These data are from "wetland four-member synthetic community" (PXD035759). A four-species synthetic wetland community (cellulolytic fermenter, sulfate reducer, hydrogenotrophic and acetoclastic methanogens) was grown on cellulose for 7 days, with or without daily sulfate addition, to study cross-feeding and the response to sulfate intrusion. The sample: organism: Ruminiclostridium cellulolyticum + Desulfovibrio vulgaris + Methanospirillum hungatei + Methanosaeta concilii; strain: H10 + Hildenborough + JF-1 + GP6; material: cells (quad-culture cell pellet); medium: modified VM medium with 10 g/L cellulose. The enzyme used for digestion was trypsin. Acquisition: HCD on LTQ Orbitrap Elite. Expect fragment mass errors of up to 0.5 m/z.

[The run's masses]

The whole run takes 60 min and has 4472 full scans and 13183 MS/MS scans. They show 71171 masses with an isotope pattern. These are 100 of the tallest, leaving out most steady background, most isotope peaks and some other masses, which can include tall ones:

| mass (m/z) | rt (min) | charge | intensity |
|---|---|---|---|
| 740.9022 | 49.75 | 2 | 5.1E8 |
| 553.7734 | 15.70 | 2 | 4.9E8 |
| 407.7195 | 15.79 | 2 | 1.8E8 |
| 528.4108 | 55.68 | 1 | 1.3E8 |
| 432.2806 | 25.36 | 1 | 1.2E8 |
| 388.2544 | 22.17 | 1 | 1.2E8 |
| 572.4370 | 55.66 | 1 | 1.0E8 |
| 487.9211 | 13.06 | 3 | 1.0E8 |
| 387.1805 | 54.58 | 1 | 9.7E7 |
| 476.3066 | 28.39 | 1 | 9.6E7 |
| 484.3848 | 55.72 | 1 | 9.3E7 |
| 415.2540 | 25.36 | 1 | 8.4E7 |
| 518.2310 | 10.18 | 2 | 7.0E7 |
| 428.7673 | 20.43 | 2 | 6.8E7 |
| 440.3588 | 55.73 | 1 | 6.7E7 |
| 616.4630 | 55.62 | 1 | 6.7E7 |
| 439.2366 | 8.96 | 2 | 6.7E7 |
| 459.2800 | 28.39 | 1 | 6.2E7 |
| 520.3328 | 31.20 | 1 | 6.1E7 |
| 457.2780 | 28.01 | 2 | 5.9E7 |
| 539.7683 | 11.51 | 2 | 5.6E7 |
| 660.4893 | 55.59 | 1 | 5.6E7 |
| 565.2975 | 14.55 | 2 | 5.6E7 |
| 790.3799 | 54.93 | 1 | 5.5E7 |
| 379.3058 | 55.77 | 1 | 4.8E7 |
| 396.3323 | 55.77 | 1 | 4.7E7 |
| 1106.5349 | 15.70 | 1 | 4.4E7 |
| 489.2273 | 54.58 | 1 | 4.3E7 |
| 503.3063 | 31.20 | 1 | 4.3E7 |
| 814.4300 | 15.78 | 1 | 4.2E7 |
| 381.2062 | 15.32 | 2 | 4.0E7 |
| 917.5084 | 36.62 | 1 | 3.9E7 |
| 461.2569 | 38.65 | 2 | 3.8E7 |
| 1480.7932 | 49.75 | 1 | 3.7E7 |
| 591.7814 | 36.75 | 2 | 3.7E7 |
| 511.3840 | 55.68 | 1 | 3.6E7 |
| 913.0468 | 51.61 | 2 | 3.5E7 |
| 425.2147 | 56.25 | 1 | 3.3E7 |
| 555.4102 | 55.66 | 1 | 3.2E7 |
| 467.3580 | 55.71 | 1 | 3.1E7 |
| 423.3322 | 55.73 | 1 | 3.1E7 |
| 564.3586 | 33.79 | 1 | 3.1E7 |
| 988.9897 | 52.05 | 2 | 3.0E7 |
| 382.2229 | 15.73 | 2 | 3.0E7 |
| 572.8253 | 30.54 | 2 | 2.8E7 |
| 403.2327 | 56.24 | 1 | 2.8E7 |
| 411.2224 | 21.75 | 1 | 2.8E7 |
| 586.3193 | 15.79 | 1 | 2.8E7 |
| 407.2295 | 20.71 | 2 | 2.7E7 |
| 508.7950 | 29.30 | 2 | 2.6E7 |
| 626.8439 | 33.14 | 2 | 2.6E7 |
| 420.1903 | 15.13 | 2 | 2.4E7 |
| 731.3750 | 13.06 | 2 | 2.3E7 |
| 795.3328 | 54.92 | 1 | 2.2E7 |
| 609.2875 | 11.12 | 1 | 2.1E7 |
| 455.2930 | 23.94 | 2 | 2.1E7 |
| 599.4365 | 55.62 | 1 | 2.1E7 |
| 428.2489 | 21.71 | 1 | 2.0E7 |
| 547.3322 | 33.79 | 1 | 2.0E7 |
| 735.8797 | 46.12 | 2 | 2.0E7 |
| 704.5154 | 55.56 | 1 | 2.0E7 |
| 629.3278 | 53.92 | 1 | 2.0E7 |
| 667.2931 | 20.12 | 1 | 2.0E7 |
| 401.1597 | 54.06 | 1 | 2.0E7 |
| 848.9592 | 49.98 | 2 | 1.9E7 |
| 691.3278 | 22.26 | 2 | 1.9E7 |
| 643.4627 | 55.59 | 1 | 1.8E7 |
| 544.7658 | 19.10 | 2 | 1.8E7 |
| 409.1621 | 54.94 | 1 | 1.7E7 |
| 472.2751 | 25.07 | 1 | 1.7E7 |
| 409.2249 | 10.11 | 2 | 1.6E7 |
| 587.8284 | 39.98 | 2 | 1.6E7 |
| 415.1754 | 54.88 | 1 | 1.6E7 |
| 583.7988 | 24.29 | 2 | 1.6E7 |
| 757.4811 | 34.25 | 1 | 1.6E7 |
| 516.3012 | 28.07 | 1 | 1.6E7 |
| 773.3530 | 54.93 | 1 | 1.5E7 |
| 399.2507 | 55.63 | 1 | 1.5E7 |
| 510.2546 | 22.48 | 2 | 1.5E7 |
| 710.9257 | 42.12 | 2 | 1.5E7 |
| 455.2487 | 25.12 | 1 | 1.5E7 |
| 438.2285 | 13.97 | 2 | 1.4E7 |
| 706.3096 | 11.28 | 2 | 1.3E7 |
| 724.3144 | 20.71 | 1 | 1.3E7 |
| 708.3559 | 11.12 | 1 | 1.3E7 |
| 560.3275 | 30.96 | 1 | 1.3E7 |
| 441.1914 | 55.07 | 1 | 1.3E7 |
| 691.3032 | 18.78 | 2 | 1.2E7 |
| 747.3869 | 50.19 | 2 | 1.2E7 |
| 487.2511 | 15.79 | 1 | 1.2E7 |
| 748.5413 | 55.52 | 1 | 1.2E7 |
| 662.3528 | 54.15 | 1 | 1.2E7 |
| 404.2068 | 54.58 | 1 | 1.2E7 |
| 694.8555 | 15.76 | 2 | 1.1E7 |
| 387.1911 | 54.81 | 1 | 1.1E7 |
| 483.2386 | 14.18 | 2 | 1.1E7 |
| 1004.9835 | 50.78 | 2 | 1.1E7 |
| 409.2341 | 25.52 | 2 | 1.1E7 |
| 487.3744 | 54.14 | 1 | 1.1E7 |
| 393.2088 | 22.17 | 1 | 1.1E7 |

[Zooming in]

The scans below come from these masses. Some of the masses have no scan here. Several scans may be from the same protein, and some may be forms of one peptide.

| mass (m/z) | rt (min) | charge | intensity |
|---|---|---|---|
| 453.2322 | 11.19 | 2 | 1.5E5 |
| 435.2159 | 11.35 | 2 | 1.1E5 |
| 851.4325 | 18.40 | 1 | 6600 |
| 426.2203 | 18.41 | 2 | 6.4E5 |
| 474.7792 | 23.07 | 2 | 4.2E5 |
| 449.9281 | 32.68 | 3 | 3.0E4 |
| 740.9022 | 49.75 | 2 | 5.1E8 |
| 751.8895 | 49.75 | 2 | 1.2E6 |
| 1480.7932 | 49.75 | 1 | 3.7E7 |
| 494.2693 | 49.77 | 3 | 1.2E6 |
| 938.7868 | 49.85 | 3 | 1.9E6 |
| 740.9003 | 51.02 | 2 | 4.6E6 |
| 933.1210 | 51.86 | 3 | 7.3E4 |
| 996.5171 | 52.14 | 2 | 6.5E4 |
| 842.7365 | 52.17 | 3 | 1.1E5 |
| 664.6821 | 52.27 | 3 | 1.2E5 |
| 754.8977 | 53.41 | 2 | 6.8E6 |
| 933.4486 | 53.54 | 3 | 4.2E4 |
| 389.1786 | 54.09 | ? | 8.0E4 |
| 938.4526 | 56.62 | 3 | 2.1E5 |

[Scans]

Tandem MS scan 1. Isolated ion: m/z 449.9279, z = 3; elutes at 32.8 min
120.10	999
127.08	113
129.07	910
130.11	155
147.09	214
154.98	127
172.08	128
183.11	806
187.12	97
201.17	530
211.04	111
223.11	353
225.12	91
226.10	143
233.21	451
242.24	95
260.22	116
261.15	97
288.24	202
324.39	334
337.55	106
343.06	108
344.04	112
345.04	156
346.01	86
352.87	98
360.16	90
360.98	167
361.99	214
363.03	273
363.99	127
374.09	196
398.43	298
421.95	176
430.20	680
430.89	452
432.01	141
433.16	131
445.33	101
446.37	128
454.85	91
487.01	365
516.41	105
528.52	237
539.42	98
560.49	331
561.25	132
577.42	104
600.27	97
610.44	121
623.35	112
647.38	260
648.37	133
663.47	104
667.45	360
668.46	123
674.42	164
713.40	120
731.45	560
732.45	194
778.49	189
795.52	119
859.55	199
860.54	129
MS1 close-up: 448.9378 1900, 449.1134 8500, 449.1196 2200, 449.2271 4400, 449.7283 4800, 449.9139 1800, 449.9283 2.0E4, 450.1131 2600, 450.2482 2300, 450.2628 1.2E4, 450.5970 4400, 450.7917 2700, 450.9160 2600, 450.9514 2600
Best match: EVFIKGPGM[Oxidation]ILK, high, 98%
Ions assigned: 120.10 is Imm-F | 129.07 is y1-H2O | 147.09 is y1 | 201.17 is a2 | 211.04 is b2-H2O | 242.24 is y2-H2O | 260.22 is y2 | 430.20 is y8++ | 487.01 is y9++ | 560.49 is y10++ | 577.42 is y5 | 674.42 is y6 or b6 | 731.45 is y7 | 732.45 is y7 13C | 859.55 is y8 | 860.54 is y8 13C

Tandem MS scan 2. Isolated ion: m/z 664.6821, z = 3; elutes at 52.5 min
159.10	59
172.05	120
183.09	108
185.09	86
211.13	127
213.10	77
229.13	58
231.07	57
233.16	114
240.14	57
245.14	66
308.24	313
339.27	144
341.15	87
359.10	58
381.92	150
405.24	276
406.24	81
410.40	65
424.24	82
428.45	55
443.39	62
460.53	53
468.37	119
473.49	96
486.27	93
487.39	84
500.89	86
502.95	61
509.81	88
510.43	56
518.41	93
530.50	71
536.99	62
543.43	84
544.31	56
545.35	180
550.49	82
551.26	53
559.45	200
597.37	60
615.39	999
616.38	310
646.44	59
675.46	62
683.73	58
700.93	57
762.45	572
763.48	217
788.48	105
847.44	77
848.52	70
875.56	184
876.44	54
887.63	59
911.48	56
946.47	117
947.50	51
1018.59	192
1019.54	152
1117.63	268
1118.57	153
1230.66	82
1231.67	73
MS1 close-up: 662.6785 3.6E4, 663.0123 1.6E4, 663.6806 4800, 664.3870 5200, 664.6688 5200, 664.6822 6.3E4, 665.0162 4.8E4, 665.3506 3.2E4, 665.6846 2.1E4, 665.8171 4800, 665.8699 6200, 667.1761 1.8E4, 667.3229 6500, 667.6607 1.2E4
Best match: GNPN[Deamidated]KYITEVLFPIKEE, fairly high, 90%; alternatively GN[Deamidated]PNKYITEVLFPIKEE, very low, 5%
The site of the modification is ambiguous.
Ions assigned (first sequence): 172.05 is b2 | 308.24 is y5++ | 381.92 is y6++ | 405.24 is y3 | 406.24 is y3 13C | 500.89 is b9-H2O++ | 509.81 is b9++ | 518.41 is y4 | 543.43 is y9-H2O++ | 550.49 is b10-H2O++ | 559.45 is b10++ | 597.37 is y5-H2O | 615.39 is y5 | 616.38 is y5 13C | 675.46 is b6 | 762.45 is y6 | 763.48 is y6 13C | 788.48 is b7 | 875.56 is y7 | 876.44 is y7 13C | 1018.59 is b9 | 1019.54 is b9 13C | 1117.63 is b10 | 1118.57 is b10 13C | 1230.66 is b11 | 1231.67 is b11 13C

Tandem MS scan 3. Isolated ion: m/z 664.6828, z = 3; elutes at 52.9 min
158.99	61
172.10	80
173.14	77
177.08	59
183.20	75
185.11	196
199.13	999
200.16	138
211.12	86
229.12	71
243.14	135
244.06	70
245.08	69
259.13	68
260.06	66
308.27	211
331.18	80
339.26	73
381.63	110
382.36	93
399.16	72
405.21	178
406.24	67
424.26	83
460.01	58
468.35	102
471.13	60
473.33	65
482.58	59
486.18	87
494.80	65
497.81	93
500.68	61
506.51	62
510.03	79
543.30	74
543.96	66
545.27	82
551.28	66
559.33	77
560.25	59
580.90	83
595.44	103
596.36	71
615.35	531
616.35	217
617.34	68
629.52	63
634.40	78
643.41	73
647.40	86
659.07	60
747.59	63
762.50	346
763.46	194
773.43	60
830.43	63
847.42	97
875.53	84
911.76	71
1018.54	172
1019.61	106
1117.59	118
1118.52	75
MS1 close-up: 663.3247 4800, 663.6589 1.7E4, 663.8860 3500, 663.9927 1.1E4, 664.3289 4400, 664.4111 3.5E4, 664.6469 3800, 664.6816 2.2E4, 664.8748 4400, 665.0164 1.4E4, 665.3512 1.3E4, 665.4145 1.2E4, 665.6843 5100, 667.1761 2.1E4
Same precursor as scan 2 and at about the same time. A modification may sit on another residue here, which would move the fragments between the two sites. Shared peaks include scan 2's b9, b10, b10++, y3, y5, y5++, y6 and y7.
Best match: GN[Deamidated]PNKYITEVLFPIKEE, low, 60%; alternatively GNPN[Deamidated]KYITEVLFPIKEE, very low, 30%
The site of the modification is ambiguous.
Ions assigned (first sequence): 259.13 is y2-H2O | 308.27 is y5++ | 405.21 is y3 | 406.24 is y3 13C | 559.33 is b10++ | 615.35 is y5 | 616.35 is y5 13C | 647.40 is a6 | 762.50 is y6 | 763.46 is y6 13C | 875.53 is y7 | 1018.54 is b9 | 1019.61 is b9 13C | 1117.59 is b10 | 1118.52 is b10 13C

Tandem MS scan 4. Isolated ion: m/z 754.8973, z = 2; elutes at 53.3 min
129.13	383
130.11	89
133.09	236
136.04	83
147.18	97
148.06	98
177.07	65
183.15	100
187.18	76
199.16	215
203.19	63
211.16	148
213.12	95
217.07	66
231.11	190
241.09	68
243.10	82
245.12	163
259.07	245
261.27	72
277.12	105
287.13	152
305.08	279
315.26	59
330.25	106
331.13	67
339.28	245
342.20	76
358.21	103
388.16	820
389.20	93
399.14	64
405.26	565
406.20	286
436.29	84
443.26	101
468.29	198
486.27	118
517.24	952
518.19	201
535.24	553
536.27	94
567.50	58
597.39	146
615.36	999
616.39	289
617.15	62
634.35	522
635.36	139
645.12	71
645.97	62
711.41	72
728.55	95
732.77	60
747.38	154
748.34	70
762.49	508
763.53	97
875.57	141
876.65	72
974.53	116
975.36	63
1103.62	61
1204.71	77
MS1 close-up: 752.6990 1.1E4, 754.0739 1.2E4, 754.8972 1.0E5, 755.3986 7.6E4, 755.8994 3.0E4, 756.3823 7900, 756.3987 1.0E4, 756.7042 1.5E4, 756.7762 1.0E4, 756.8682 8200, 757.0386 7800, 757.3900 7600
Against scan 2, the neutral mass is about 483.24 Da lighter. Shared peaks include scan 2's y3, y5, y6 and y7. Moved by the same mass: scan 2's b7 to 305.08 (b2 here), b9 to 535.24 (b4 here), b10 to 634.35 (b5 here), b11 to 747.38 (b6 here).
Best match: [Formyl]-YITEVLFPIKEE, fairly high, 90%
Ions assigned: 136.04 is Imm-Y | 148.06 is y1 | 259.07 is y2-H2O | 277.12 is y2 or a2 | 287.13 is b2-H2O | 305.08 is b2 | 388.16 is b3-H2O | 389.20 is b3-H2O 13C | 405.26 is y3 | 406.20 is b3 | 517.24 is b4-H2O | 518.19 is b4-H2O 13C | 535.24 is b4 | 536.27 is b4 13C | 597.39 is y5-H2O | 615.36 is y5 | 634.35 is b5 | 635.36 is b5 13C | 747.38 is b6 | 748.34 is b6 13C | 762.49 is y6 | 763.53 is y6 13C | 875.57 is y7 | 876.65 is y7 13C | 974.53 is y8 | 975.36 is y8 13C | 1103.62 is y9

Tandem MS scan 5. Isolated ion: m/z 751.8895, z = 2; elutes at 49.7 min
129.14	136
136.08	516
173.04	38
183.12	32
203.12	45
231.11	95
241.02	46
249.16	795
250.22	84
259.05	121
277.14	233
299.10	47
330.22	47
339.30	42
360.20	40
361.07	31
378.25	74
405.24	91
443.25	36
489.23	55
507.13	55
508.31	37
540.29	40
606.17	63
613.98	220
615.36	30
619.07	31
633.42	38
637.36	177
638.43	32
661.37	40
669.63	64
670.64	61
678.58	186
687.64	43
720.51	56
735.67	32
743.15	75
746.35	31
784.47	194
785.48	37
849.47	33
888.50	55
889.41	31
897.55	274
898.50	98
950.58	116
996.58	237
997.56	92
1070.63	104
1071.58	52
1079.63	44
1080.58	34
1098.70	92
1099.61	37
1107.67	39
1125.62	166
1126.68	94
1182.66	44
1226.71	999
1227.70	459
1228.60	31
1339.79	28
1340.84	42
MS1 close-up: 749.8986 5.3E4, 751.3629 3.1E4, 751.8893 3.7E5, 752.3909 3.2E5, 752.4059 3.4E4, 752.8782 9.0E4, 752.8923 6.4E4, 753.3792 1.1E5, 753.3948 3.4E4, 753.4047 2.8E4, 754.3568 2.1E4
Best match: YITEVLFPIKEE + a sodium ion in place of a proton (+21.982 Da) (site open), fairly high, 90%
Ions assigned: 249.16 is a2 | 259.05 is b2-H2O | 277.14 is b2 | 299.10 is y2 | 360.20 is b3-H2O | 378.25 is b3 | 489.23 is b4-H2O | 540.29 is y4 | 613.98 is y10++ | 637.36 is y5 | 638.43 is y5 13C | 678.58 is b11++ | 784.47 is y6 | 785.48 is y6 13C | 849.47 is b7-NH3 | 897.55 is y7 | 898.50 is y7 13C | 996.58 is y8 | 997.56 is y8 13C | 1107.67 is y9-H2O | 1125.62 is y9 | 1126.68 is y9 13C | 1226.71 is y10 | 1227.70 is y10 13C | 1339.79 is y11

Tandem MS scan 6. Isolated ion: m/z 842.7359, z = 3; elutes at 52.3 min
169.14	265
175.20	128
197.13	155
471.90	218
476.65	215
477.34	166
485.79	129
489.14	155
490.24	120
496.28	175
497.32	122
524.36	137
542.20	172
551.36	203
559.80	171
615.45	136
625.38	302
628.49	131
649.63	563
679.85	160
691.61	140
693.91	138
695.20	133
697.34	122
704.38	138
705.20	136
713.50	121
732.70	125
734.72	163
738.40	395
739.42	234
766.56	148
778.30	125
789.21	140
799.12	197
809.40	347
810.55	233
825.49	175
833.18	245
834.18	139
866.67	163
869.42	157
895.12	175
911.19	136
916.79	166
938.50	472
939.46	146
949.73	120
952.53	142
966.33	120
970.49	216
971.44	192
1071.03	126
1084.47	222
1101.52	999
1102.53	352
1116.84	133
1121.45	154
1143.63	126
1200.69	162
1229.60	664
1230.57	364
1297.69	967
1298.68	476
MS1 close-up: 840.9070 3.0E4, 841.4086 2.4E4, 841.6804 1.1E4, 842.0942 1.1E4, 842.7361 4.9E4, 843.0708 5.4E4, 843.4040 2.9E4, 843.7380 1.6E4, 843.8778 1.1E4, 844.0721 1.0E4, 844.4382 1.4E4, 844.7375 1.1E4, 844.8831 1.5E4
Best match: ATHIGPYETMQPVYEAIESYAR, high, 99%
Ions assigned: 175.20 is y1 | 485.79 is b9++ | 496.28 is y4 | 551.36 is b10++ or y9++ | 615.45 is b11++ | 625.38 is y5 | 649.63 is y11++ | 704.38 is b13-H2O++ or y12-H2O++ | 713.50 is y12++ or b13++ | 738.40 is y6 | 739.42 is y6 13C | 809.40 is y7 | 810.55 is y7 13C | 869.42 is b8 | 895.12 is b16++ | 938.50 is y8 | 939.46 is y8 13C | 952.53 is b9-H2O | 970.49 is b9 | 1101.52 is y9 or b10 | 1200.69 is y10 | 1229.60 is b11 | 1230.57 is b11 13C | 1297.69 is y11 | 1298.68 is y11 13C

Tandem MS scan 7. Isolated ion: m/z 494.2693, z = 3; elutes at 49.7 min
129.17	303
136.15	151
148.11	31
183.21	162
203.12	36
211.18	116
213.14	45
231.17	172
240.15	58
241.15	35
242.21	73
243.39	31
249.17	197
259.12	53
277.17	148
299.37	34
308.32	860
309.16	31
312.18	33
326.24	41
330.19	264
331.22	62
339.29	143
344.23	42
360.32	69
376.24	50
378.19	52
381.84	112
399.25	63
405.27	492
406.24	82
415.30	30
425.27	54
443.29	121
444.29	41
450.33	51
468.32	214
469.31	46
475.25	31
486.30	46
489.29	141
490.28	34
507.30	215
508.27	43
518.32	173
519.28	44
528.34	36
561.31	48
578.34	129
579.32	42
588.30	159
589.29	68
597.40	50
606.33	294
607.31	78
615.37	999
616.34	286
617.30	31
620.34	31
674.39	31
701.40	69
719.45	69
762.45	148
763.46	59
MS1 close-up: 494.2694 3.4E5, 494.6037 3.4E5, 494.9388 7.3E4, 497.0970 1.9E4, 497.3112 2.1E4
Against scan 5, this peptide measures about 21.98 Da lighter. Shared peaks include that scan's b3. Shifted by that mass: that scan's y4 to 518.32, y5 to 615.37, y6 to 762.45.
Best match: YITEVLFPIKEE, high, 99%
Ions assigned: 136.15 is Imm-Y | 148.11 is y1 | 249.17 is a2 | 277.17 is y2 or b2 | 308.32 is y5++ | 378.19 is b3 | 381.84 is y6++ | 405.27 is y3 | 406.24 is y3 13C | 489.29 is b4-H2O | 490.28 is b4-H2O 13C | 507.30 is b4 | 508.27 is b4 13C | 518.32 is y4 | 519.28 is y4 13C | 578.34 is a5 | 588.30 is b5-H2O | 589.29 is b5-H2O 13C | 597.40 is y5-H2O | 606.33 is b5 | 607.31 is b5 13C | 615.37 is y5 | 616.34 is y5 13C | 701.40 is b6-H2O | 719.45 is b6 | 762.45 is y6 | 763.46 is y6 13C

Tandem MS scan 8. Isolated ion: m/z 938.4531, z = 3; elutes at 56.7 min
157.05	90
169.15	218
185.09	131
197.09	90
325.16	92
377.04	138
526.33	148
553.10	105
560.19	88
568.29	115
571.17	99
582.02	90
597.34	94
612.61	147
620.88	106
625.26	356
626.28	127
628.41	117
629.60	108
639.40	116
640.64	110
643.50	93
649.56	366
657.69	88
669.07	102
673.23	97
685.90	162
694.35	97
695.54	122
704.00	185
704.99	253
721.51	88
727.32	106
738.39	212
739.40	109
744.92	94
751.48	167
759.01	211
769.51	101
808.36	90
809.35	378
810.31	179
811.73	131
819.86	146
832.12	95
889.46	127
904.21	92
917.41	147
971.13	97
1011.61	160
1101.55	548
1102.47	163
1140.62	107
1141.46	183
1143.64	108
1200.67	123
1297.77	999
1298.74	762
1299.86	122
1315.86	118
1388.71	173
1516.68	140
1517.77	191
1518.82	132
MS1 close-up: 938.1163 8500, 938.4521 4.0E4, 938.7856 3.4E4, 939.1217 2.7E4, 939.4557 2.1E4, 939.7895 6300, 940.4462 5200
Relative to scan 6, the neutral mass is about 287.15 Da heavier. Shared peaks include that scan's y5, y6, y7, y10, y11 and y11++. Moved by the same mass, divided by the ion's charge: scan 6's b11 to 1516.68 (b14 here), b11++ to 759.01 (b14++ here).
Best match: AISATHIGPYETM[Oxidation]QPVYEAIESYAR, high, 99%
Ions assigned: 157.05 is y1-H2O or a2 | 185.09 is b2 | 325.16 is b4-H2O | 612.61 is b12-H2O++ | 625.26 is y5 | 626.28 is y5 13C | 649.56 is y11++ | 685.90 is b13-H2O++ | 694.35 is b7 | 738.39 is y6 | 739.40 is y6 13C | 751.48 is b8 | 759.01 is b14++ | 809.35 is y7 | 810.31 is y7 13C | 1011.61 is b10 | 1101.55 is y9 | 1102.47 is y9 13C | 1140.62 is b11 | 1200.67 is y10 | 1297.77 is y11 | 1298.74 is y11 13C | 1388.71 is b13 | 1516.68 is b14

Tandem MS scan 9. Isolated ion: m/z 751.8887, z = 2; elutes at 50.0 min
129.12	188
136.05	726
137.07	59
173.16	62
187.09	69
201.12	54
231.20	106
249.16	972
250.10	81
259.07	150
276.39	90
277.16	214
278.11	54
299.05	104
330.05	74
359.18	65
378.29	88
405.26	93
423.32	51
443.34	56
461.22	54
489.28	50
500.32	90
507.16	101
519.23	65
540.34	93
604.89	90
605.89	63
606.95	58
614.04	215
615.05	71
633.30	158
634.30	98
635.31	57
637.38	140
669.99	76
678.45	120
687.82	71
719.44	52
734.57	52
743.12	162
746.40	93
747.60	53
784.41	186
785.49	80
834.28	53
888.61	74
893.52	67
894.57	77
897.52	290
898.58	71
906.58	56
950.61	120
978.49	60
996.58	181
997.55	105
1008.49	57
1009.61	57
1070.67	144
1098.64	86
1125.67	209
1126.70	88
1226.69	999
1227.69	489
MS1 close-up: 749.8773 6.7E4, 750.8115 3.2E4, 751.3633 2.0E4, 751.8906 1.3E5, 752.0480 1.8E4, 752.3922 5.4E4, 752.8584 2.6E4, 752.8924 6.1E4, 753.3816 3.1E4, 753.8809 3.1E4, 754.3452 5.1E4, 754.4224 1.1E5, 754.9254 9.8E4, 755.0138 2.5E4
Same precursor as scan 5 and at about the same time. Shared peaks include scan 5's y4, y5, y6, y7, y8, y9, y10 and y10++.
Best match: YITEVLFPIKEE, carrying a sodium ion in place of a proton (+21.982 Da) at an undetermined site, fairly high, 90%
Ions assigned: 249.16 is a2 | 259.07 is b2-H2O | 277.16 is b2 | 299.05 is y2 | 378.29 is b3 | 489.28 is b4-H2O | 507.16 is b4 | 540.34 is y4 | 604.89 is y10-H2O++ | 614.04 is y10++ | 637.38 is y5 | 678.45 is b11++ | 719.44 is b6 | 743.12 is parent-H2O++ | 784.41 is y6 | 785.49 is y6 13C | 897.52 is y7 | 898.58 is y7 13C | 978.49 is y8-H2O | 996.58 is y8 | 997.55 is y8 13C | 1125.67 is y9 | 1126.70 is y9 13C | 1226.69 is y10 | 1227.69 is y10 13C

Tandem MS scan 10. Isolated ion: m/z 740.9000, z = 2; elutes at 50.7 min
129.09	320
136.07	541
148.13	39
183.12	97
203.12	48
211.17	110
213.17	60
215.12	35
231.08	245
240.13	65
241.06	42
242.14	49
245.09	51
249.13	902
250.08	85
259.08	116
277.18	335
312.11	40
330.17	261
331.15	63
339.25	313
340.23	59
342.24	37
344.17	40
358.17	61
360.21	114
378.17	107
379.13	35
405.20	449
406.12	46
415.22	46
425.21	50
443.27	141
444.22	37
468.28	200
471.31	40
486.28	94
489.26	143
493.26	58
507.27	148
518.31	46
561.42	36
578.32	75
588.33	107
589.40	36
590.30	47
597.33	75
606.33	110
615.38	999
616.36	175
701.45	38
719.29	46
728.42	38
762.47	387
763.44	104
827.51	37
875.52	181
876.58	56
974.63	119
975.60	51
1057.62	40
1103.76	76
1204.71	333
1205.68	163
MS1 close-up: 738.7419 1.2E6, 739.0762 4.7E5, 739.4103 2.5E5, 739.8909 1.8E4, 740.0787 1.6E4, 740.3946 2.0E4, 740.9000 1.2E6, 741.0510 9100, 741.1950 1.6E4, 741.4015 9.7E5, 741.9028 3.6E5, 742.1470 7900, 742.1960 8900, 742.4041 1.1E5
The same neutral mass as scan 7, at another charge. The peaks in common include that scan's b4, b5, b6, y1, y3, y4, y5 and y6.
Best match: YITEVLFPIKEE, high, 99%
Ions assigned: 148.13 is y1 | 249.13 is a2 | 259.08 is y2-H2O or b2-H2O | 277.18 is y2 or b2 | 360.21 is b3-H2O | 378.17 is b3 | 379.13 is b3 13C | 405.20 is y3 | 406.12 is y3 13C | 489.26 is b4-H2O | 507.27 is b4 | 518.31 is y4 | 578.32 is a5 | 588.33 is b5-H2O | 589.40 is b5-H2O 13C | 597.33 is y5-H2O | 606.33 is b5 | 615.38 is y5 | 616.36 is y5 13C | 701.45 is b6-H2O | 719.29 is b6 | 762.47 is y6 | 763.44 is y6 13C | 875.52 is y7 | 876.58 is y7 13C | 974.63 is y8 | 975.60 is y8 13C | 1103.76 is y9 | 1204.71 is y10 | 1205.68 is y10 13C

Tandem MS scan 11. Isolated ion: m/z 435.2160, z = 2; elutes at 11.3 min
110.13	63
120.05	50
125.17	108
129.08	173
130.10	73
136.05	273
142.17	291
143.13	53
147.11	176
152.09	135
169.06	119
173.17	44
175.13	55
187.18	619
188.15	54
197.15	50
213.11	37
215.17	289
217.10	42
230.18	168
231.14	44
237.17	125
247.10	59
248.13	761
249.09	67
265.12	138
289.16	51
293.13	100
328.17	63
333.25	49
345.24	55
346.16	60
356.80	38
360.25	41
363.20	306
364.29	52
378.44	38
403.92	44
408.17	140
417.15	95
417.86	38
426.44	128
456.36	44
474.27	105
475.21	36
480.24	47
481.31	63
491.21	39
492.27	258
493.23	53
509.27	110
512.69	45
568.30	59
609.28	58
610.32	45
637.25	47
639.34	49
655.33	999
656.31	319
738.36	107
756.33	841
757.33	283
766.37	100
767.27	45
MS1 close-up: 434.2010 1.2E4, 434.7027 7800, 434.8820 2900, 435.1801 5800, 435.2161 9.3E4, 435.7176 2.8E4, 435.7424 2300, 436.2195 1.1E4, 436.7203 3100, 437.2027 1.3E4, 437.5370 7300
Best match: LTYEDTK, high, 99%
Ions assigned: 129.08 is y1-H2O | 136.05 is Imm-Y | 147.11 is y1 | 187.18 is a2 | 197.15 is b2-H2O | 215.17 is b2 | 230.18 is y2-H2O | 248.13 is y2 | 328.17 is y5++ | 345.24 is y3-H2O | 346.16 is y3-NH3 | 360.25 is b3-H2O | 363.20 is y3 | 364.29 is y3 13C | 426.44 is parent-H2O++ | 474.27 is y4-H2O | 492.27 is y4 | 493.23 is y4 13C | 637.25 is y5-H2O | 655.33 is y5 | 656.31 is y5 13C | 738.36 is y6-H2O | 756.33 is y6 | 757.33 is y6 13C

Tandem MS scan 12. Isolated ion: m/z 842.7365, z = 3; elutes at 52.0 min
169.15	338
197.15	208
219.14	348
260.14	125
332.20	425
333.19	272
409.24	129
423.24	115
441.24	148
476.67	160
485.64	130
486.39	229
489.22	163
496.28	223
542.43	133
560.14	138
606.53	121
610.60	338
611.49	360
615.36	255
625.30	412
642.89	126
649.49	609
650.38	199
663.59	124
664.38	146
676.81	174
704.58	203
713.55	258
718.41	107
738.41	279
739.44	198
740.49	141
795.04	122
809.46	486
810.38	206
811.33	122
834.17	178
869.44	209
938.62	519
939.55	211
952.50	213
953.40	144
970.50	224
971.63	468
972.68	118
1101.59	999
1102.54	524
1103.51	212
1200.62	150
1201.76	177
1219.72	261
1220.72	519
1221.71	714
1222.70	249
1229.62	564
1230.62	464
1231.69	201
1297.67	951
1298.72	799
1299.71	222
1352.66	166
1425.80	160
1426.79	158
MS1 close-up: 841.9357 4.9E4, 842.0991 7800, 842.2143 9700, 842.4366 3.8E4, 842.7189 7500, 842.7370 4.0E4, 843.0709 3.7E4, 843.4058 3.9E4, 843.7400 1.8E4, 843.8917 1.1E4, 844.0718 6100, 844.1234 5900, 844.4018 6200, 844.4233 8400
The same precursor as scan 6 and at about the same time. Shared peaks include that scan's y4, y5, y6, y7, y8, y10, y11 and y11++.
Best match: ATHIGPYETMQPVYEAIESYAR, high, 99%
Ions assigned: 409.24 is y3 | 423.24 is b4 | 496.28 is y4 | 606.53 is b11-H2O++ | 615.36 is b11++ | 625.30 is y5 | 649.49 is y11++ | 704.58 is b13-H2O++ or y12-H2O++ | 713.55 is y12++ or b13++ | 738.41 is y6 | 795.04 is b14++ | 809.46 is y7 | 810.38 is y7 13C | 869.44 is b8 | 938.62 is y8 | 939.55 is y8 13C | 952.50 is b9-H2O | 953.40 is b9-H2O 13C | 970.50 is b9 | 1101.59 is y9 or b10 | 1200.62 is y10 | 1229.62 is b11 | 1230.62 is b11 13C | 1297.67 is y11 | 1298.72 is y11 13C | 1425.80 is y12 or b13

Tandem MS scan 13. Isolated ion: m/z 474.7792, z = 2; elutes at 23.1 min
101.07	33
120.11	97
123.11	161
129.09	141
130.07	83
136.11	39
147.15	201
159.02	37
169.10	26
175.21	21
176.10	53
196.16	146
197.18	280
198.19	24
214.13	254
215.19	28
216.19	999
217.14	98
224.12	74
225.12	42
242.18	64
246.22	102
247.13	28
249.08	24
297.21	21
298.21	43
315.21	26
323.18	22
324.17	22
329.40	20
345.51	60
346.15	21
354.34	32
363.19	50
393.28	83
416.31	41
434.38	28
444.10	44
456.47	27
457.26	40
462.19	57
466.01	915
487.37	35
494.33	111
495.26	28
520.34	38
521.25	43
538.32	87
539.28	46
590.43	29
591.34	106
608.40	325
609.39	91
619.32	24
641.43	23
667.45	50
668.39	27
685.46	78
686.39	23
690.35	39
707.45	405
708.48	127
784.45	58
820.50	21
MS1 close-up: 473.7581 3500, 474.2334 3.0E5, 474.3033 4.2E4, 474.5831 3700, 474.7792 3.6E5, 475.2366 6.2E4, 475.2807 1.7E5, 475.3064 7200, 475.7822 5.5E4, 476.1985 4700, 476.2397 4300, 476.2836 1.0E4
Best match: QIVNTFVK, high, 99%
Ions assigned: 101.07 is a1 | 120.11 is Imm-F | 129.09 is y1-H2O | 147.15 is y1 | 214.13 is a2 | 224.12 is b2-H2O | 242.18 is b2 | 246.22 is y2 | 323.18 is b3-H2O | 393.28 is y3 | 466.01 is parent-H2O++ | 494.33 is y4 | 495.26 is y4 13C | 538.32 is b5-H2O | 590.43 is y5-H2O | 591.34 is y5-NH3 | 608.40 is y5 | 609.39 is y5 13C | 685.46 is b6-H2O | 707.45 is y6 | 708.48 is y6 13C | 784.45 is b7-H2O | 820.50 is y7

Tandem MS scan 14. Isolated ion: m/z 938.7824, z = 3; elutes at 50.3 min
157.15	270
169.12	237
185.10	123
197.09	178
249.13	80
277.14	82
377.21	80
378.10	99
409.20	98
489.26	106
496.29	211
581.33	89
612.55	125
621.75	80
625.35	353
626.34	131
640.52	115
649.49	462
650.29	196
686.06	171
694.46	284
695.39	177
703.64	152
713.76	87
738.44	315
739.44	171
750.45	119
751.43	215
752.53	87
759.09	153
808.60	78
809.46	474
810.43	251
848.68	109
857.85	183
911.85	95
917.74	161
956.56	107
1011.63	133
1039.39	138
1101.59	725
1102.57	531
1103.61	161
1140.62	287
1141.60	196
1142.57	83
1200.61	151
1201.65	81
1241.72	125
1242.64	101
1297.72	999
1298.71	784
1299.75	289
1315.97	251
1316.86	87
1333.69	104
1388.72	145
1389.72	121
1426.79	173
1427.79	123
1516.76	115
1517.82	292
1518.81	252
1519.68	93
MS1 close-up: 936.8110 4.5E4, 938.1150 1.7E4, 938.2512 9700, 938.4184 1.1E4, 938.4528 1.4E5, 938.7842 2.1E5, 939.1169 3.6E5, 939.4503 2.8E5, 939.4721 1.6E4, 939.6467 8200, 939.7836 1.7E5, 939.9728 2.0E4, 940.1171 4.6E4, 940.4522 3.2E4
Compared with scan 8, this peptide measures about 0.99 Da heavier. Recurring here: that scan's b13, y5, y6, y7, y9, y10, y11 and y11++.
Best match: AISATHIGPYETM[Oxidation]Q[Deamidated]PVYEAIESYAR, medium, 75%
Ions assigned: 157.15 is a2 or y1-H2O | 185.10 is b2 | 409.20 is y3 | 496.29 is y4 | 581.33 is b6 | 612.55 is b12-H2O++ | 621.75 is b12++ | 625.35 is y5 | 626.34 is y5 13C | 649.49 is y11++ | 686.06 is b13-H2O++ | 694.46 is b7 | 713.76 is y12++ | 738.44 is y6 | 739.44 is y6 13C | 750.45 is b14-H2O++ | 751.43 is b8 | 752.53 is b8 13C | 809.46 is y7 | 810.43 is y7 13C | 857.85 is b16++ | 1011.63 is b10 | 1039.39 is b19++ | 1101.59 is y9 | 1102.57 is y9 13C | 1140.62 is b11 | 1141.60 is b11 13C | 1200.61 is y10 | 1201.65 is y10 13C | 1241.72 is b12 | 1242.64 is b12 13C | 1297.72 is y11 | 1298.71 is y11 13C | 1315.97 is y23++ | 1388.72 is b13 | 1389.72 is b13 13C | 1426.79 is y12 | 1427.79 is y12 13C | 1517.82 is b14 | 1518.81 is b14 13C

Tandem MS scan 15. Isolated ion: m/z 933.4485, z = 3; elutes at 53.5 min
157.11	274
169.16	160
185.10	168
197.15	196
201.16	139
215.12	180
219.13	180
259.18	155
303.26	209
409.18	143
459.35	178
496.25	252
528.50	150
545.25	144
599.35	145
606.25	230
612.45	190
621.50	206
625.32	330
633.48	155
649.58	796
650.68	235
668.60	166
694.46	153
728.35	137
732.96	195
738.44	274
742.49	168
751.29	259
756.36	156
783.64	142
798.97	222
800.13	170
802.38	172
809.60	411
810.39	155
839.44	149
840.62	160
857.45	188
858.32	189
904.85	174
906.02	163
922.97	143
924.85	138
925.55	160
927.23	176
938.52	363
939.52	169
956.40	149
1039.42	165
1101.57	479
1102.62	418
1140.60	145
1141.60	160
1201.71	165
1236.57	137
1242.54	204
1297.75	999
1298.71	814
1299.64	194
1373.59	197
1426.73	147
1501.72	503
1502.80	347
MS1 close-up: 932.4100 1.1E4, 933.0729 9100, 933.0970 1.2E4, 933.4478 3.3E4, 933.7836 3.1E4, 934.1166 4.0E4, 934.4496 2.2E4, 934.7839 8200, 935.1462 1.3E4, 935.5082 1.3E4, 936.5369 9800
Against scan 8, the neutral mass is about 15.01 Da lighter. The peaks in common include that scan's b7, b11, y5, y6, y7, y9, y11 and y11++. Moved by the same mass: scan 8's b14 to 1501.72.
Best match: AISATHIGPYETMQ[Deamidated]PVYEAIESYAR, medium, 75%
Ions assigned: 157.11 is y1-H2O or a2 | 185.10 is b2 | 409.18 is y3 | 496.25 is y4 | 612.45 is b12-H2O++ | 621.50 is b12++ | 625.32 is y5 | 649.58 is y11++ | 694.46 is b7 | 738.44 is y6 | 742.49 is b14-H2O++ | 751.29 is b14++ or b8 | 809.60 is y7 | 840.62 is b16-H2O++ | 938.52 is y8 | 939.52 is y8 13C | 1101.57 is y9 | 1102.62 is y9 13C | 1140.60 is b11 | 1297.75 is y11 | 1298.71 is y11 13C | 1426.73 is y12 | 1501.72 is b14 | 1502.80 is b14 13C

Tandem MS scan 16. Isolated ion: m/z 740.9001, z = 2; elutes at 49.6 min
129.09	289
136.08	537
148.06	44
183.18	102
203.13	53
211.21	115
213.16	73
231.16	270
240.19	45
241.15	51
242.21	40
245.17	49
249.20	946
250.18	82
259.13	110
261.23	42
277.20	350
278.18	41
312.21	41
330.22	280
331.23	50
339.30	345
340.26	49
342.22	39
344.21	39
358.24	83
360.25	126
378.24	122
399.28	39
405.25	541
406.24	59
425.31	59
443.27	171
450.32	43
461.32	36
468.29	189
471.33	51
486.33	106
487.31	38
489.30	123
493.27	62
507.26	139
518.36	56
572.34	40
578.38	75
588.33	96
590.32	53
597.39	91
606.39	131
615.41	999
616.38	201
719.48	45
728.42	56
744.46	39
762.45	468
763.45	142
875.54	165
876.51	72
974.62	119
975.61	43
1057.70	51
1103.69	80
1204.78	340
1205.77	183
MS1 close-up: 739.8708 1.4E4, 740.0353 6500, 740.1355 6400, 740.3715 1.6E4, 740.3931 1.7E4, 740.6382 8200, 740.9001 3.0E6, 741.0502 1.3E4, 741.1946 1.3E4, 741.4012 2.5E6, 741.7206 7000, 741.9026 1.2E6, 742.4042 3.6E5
The same precursor as scan 10. Shared peaks include scan 10's y1, y3, y4, y5, y6, y7, y8 and y9.
Best match: YITEVLFPIKEE, high, 99%
Ions assigned: 148.06 is y1 | 249.20 is a2 | 259.13 is y2-H2O or b2-H2O | 277.20 is y2 or b2 | 360.25 is b3-H2O | 378.24 is b3 | 405.25 is y3 | 406.24 is y3 13C | 489.30 is b4-H2O | 507.26 is b4 | 518.36 is y4 | 578.38 is a5 | 588.33 is b5-H2O | 597.39 is y5-H2O | 606.39 is b5 | 615.41 is y5 | 616.38 is y5 13C | 719.48 is b6 | 744.46 is y6-H2O | 762.45 is y6 | 763.45 is y6 13C | 875.54 is y7 | 876.51 is y7 13C | 974.62 is y8 | 975.61 is y8 13C | 1103.69 is y9 | 1204.78 is y10 or b10

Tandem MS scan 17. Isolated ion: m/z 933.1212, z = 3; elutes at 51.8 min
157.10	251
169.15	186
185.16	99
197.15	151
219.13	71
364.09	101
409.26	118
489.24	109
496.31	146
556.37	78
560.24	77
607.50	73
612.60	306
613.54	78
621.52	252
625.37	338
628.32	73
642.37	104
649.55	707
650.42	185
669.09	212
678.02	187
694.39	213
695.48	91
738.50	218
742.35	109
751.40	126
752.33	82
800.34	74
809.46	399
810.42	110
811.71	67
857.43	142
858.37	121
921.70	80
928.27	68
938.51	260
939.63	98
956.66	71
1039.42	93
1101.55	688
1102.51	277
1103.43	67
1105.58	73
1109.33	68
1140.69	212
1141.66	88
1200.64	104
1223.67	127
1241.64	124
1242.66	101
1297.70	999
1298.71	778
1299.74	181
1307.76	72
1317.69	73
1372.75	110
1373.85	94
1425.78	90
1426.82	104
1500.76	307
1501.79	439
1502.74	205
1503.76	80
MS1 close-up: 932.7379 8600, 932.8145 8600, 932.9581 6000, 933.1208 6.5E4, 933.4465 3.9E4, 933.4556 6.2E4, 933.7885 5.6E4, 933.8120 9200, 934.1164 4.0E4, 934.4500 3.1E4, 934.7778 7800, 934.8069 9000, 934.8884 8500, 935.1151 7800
Relative to scan 8, this peptide measures about 16.00 Da lighter. The peaks in common include that scan's b11, y5, y6, y7, y9, y10, y11 and y11++. Moved by the same mass: scan 8's b13 to 1372.75, b14 to 1500.76.
Best match: AISATHIGPYETMQPVYEAIESYAR, high, 99%
Ions assigned: 157.10 is a2 or y1-H2O | 185.16 is b2 | 409.26 is y3 | 496.31 is y4 | 612.60 is b12-H2O++ | 621.52 is b12++ | 625.37 is y5 | 649.55 is y11++ | 678.02 is b13-H2O++ | 694.39 is b7 | 695.48 is b7 13C | 738.50 is y6 | 809.46 is y7 | 810.42 is y7 13C | 921.70 is b17-H2O++ | 938.51 is y8 | 939.63 is y8 13C | 1101.55 is y9 | 1102.51 is y9 13C | 1109.33 is y19++ | 1140.69 is b11 | 1141.66 is b11 13C | 1200.64 is y10 | 1223.67 is b12-H2O | 1241.64 is b12 | 1242.66 is b12 13C | 1297.70 is y11 | 1298.71 is y11 13C | 1372.75 is b13 | 1373.85 is b13 13C | 1425.78 is y12 | 1500.76 is b14

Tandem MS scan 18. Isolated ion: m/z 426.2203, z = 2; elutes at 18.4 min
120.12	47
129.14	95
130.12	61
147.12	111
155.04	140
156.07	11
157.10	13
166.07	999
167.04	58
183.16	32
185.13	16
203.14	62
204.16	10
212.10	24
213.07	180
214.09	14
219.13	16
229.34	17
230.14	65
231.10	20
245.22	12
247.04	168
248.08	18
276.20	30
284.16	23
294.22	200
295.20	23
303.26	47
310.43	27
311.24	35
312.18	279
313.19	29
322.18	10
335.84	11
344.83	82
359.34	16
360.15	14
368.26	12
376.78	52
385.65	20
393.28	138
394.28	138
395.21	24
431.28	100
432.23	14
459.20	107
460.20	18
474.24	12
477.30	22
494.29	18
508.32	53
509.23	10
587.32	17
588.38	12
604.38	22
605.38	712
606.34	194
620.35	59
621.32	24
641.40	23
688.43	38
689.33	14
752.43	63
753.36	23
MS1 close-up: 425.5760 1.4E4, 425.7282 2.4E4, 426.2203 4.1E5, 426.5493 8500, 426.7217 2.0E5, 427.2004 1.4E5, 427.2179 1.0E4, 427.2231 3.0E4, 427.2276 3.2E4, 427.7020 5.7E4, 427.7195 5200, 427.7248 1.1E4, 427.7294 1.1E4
Best match: VM[Oxidation]PN[Deamidated]VFK, high, 98%
Ions assigned: 120.12 is Imm-F | 129.14 is y1-H2O | 147.12 is y1 | 247.04 is b2 | 276.20 is y2-H2O | 294.22 is y2 | 303.26 is y5++ | 376.78 is y6++ | 393.28 is y3 | 459.20 is b4 | 460.20 is b4 13C | 508.32 is y4 | 509.23 is y4 13C | 605.38 is y5 | 606.34 is y5 13C | 688.43 is b6-NH3 | 689.33 is b6-NH3 13C | 752.43 is y6 | 753.36 is y6 13C

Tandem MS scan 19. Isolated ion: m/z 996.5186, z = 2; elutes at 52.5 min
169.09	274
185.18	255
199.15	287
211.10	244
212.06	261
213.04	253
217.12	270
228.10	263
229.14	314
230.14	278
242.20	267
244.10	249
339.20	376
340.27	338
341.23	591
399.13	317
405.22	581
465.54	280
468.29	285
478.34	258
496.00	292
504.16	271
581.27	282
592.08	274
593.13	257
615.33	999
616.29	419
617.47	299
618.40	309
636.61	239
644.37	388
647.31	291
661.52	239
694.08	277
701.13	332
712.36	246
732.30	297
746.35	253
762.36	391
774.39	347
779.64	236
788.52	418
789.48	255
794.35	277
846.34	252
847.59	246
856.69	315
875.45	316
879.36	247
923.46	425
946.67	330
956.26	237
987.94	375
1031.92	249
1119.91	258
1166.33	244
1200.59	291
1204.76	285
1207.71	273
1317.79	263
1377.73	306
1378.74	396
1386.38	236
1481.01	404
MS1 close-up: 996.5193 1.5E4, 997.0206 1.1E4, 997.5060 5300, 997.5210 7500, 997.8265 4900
Best match: GNPN[Deamidated]KYITEVLFPIKEE, low, 50%; alternatively GN[Deamidated]PNKYITEVLFPIKEE, low, 45%
The site of the modification is ambiguous.
Ions assigned (first sequence): 405.22 is y3 | 615.33 is y5 | 616.29 is y5 13C | 647.31 is a6 | 762.36 is y6 | 788.52 is b7 | 789.48 is b7 13C | 875.45 is y7 | 987.94 is parent-H2O++ | 1204.76 is y10 | 1317.79 is y11 | 1377.73 is b12 | 1481.01 is y12

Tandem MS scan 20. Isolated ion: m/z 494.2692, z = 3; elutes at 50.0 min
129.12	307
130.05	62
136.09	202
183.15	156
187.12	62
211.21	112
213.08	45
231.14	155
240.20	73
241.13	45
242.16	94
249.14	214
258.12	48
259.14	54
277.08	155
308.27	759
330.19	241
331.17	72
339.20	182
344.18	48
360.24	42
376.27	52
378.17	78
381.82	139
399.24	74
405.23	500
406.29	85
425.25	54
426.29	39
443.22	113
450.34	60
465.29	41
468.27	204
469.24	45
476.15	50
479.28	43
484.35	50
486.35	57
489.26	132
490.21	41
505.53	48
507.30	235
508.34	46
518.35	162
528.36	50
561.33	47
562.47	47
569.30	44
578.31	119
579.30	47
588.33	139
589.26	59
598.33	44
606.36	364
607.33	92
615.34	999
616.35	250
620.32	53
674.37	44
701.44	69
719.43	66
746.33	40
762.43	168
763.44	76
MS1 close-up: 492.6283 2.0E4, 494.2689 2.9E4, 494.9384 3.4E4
The same neutral mass as scan 16, in a different charge state and at about the same time. The peaks in common include scan 16's b3, b4, b5, b6, y3, y4, y5 and y6.
Best match: YITEVLFPIKEE, high, 99%
Ions assigned: 136.09 is Imm-Y | 249.14 is a2 | 277.08 is y2 | 308.27 is y5++ | 378.17 is b3 | 381.82 is y6++ | 405.23 is y3 | 406.29 is y3 13C | 489.26 is b4-H2O | 490.21 is b4-H2O 13C | 507.30 is b4 | 508.34 is b4 13C | 518.35 is y4 | 578.31 is a5 | 588.33 is b5-H2O | 589.26 is b5-H2O 13C | 598.33 is y5-NH3 | 606.36 is b5 | 607.33 is b5 13C | 615.34 is y5 | 616.35 is y5 13C | 701.44 is b6-H2O | 719.43 is b6 | 762.43 is y6 | 763.44 is y6 13C

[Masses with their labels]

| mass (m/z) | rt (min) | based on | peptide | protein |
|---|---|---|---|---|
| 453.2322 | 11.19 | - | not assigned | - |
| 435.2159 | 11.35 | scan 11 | LTYEDTK | mltG |
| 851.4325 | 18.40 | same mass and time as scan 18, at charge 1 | VM[Oxidation]PN[Deamidated]VFK | Transcription activator effector binding (B8I0Z6) |
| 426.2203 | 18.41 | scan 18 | VM[Oxidation]PN[Deamidated]VFK | Transcription activator effector binding (B8I0Z6) |
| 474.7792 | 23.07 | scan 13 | QIVNTFVK | mltG |
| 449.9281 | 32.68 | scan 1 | EVFIKGPGM[Oxidation]ILK | Transcription activator effector binding (B8I0Z6) |
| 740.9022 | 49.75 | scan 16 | YITEVLFPIKEE | Transcription activator effector binding (B8I0Z6) |
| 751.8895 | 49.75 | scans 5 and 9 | YITEVLFPIKEE with a sodium ion in place of a proton (+21.982 Da); the site is not settled | Transcription activator effector binding (B8I0Z6) |
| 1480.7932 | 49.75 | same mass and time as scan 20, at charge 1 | YITEVLFPIKEE | Transcription activator effector binding (B8I0Z6) |
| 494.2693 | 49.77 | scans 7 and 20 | YITEVLFPIKEE | Transcription activator effector binding (B8I0Z6) |
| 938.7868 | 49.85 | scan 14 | AISATHIGPYETM[Oxidation]Q[Deamidated]PVYEAIESYAR (uncertain) | Transcription activator effector binding (B8I0Z6), if the peptide is right |
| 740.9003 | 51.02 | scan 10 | YITEVLFPIKEE | Transcription activator effector binding (B8I0Z6) |
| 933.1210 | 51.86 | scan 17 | AISATHIGPYETMQPVYEAIESYAR | Transcription activator effector binding (B8I0Z6) |
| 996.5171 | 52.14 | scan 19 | GNPN[Deamidated]KYITEVLFPIKEE (site uncertain) | Transcription activator effector binding (B8I0Z6) |
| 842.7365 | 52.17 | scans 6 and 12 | ATHIGPYETMQPVYEAIESYAR | Transcription activator effector binding (B8I0Z6) |
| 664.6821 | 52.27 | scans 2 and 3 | GNPN[Deamidated]KYITEVLFPIKEE (site uncertain) | Transcription activator effector binding (B8I0Z6) |
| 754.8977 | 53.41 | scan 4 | [Formyl]-YITEVLFPIKEE | Transcription activator effector binding (B8I0Z6) |
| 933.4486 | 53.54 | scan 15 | AISATHIGPYETMQ[Deamidated]PVYEAIESYAR (uncertain) | Transcription activator effector binding (B8I0Z6), if the peptide is right |
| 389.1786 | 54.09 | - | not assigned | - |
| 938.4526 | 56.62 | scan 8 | AISATHIGPYETM[Oxidation]QPVYEAIESYAR | Transcription activator effector binding (B8I0Z6) |

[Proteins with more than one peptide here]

- Scans 1, 2, 3, 4, 5, 6, 7, 8, 9, 10, 12, 16, 17, 18, 19 and 20: 6 peptides of Transcription activator effector binding (Ccel_3263, B8I0Z6). These scans cover residues 30-36, 87-111 and 123-151 of its 151 residues. Scans 14 and 15 may belong here too.
- Scans 11 and 13: 2 peptides of Endolytic murein transglycosylase (mltG, B8I200). These scans cover residues 199-206 and 349-355 of its 424 residues.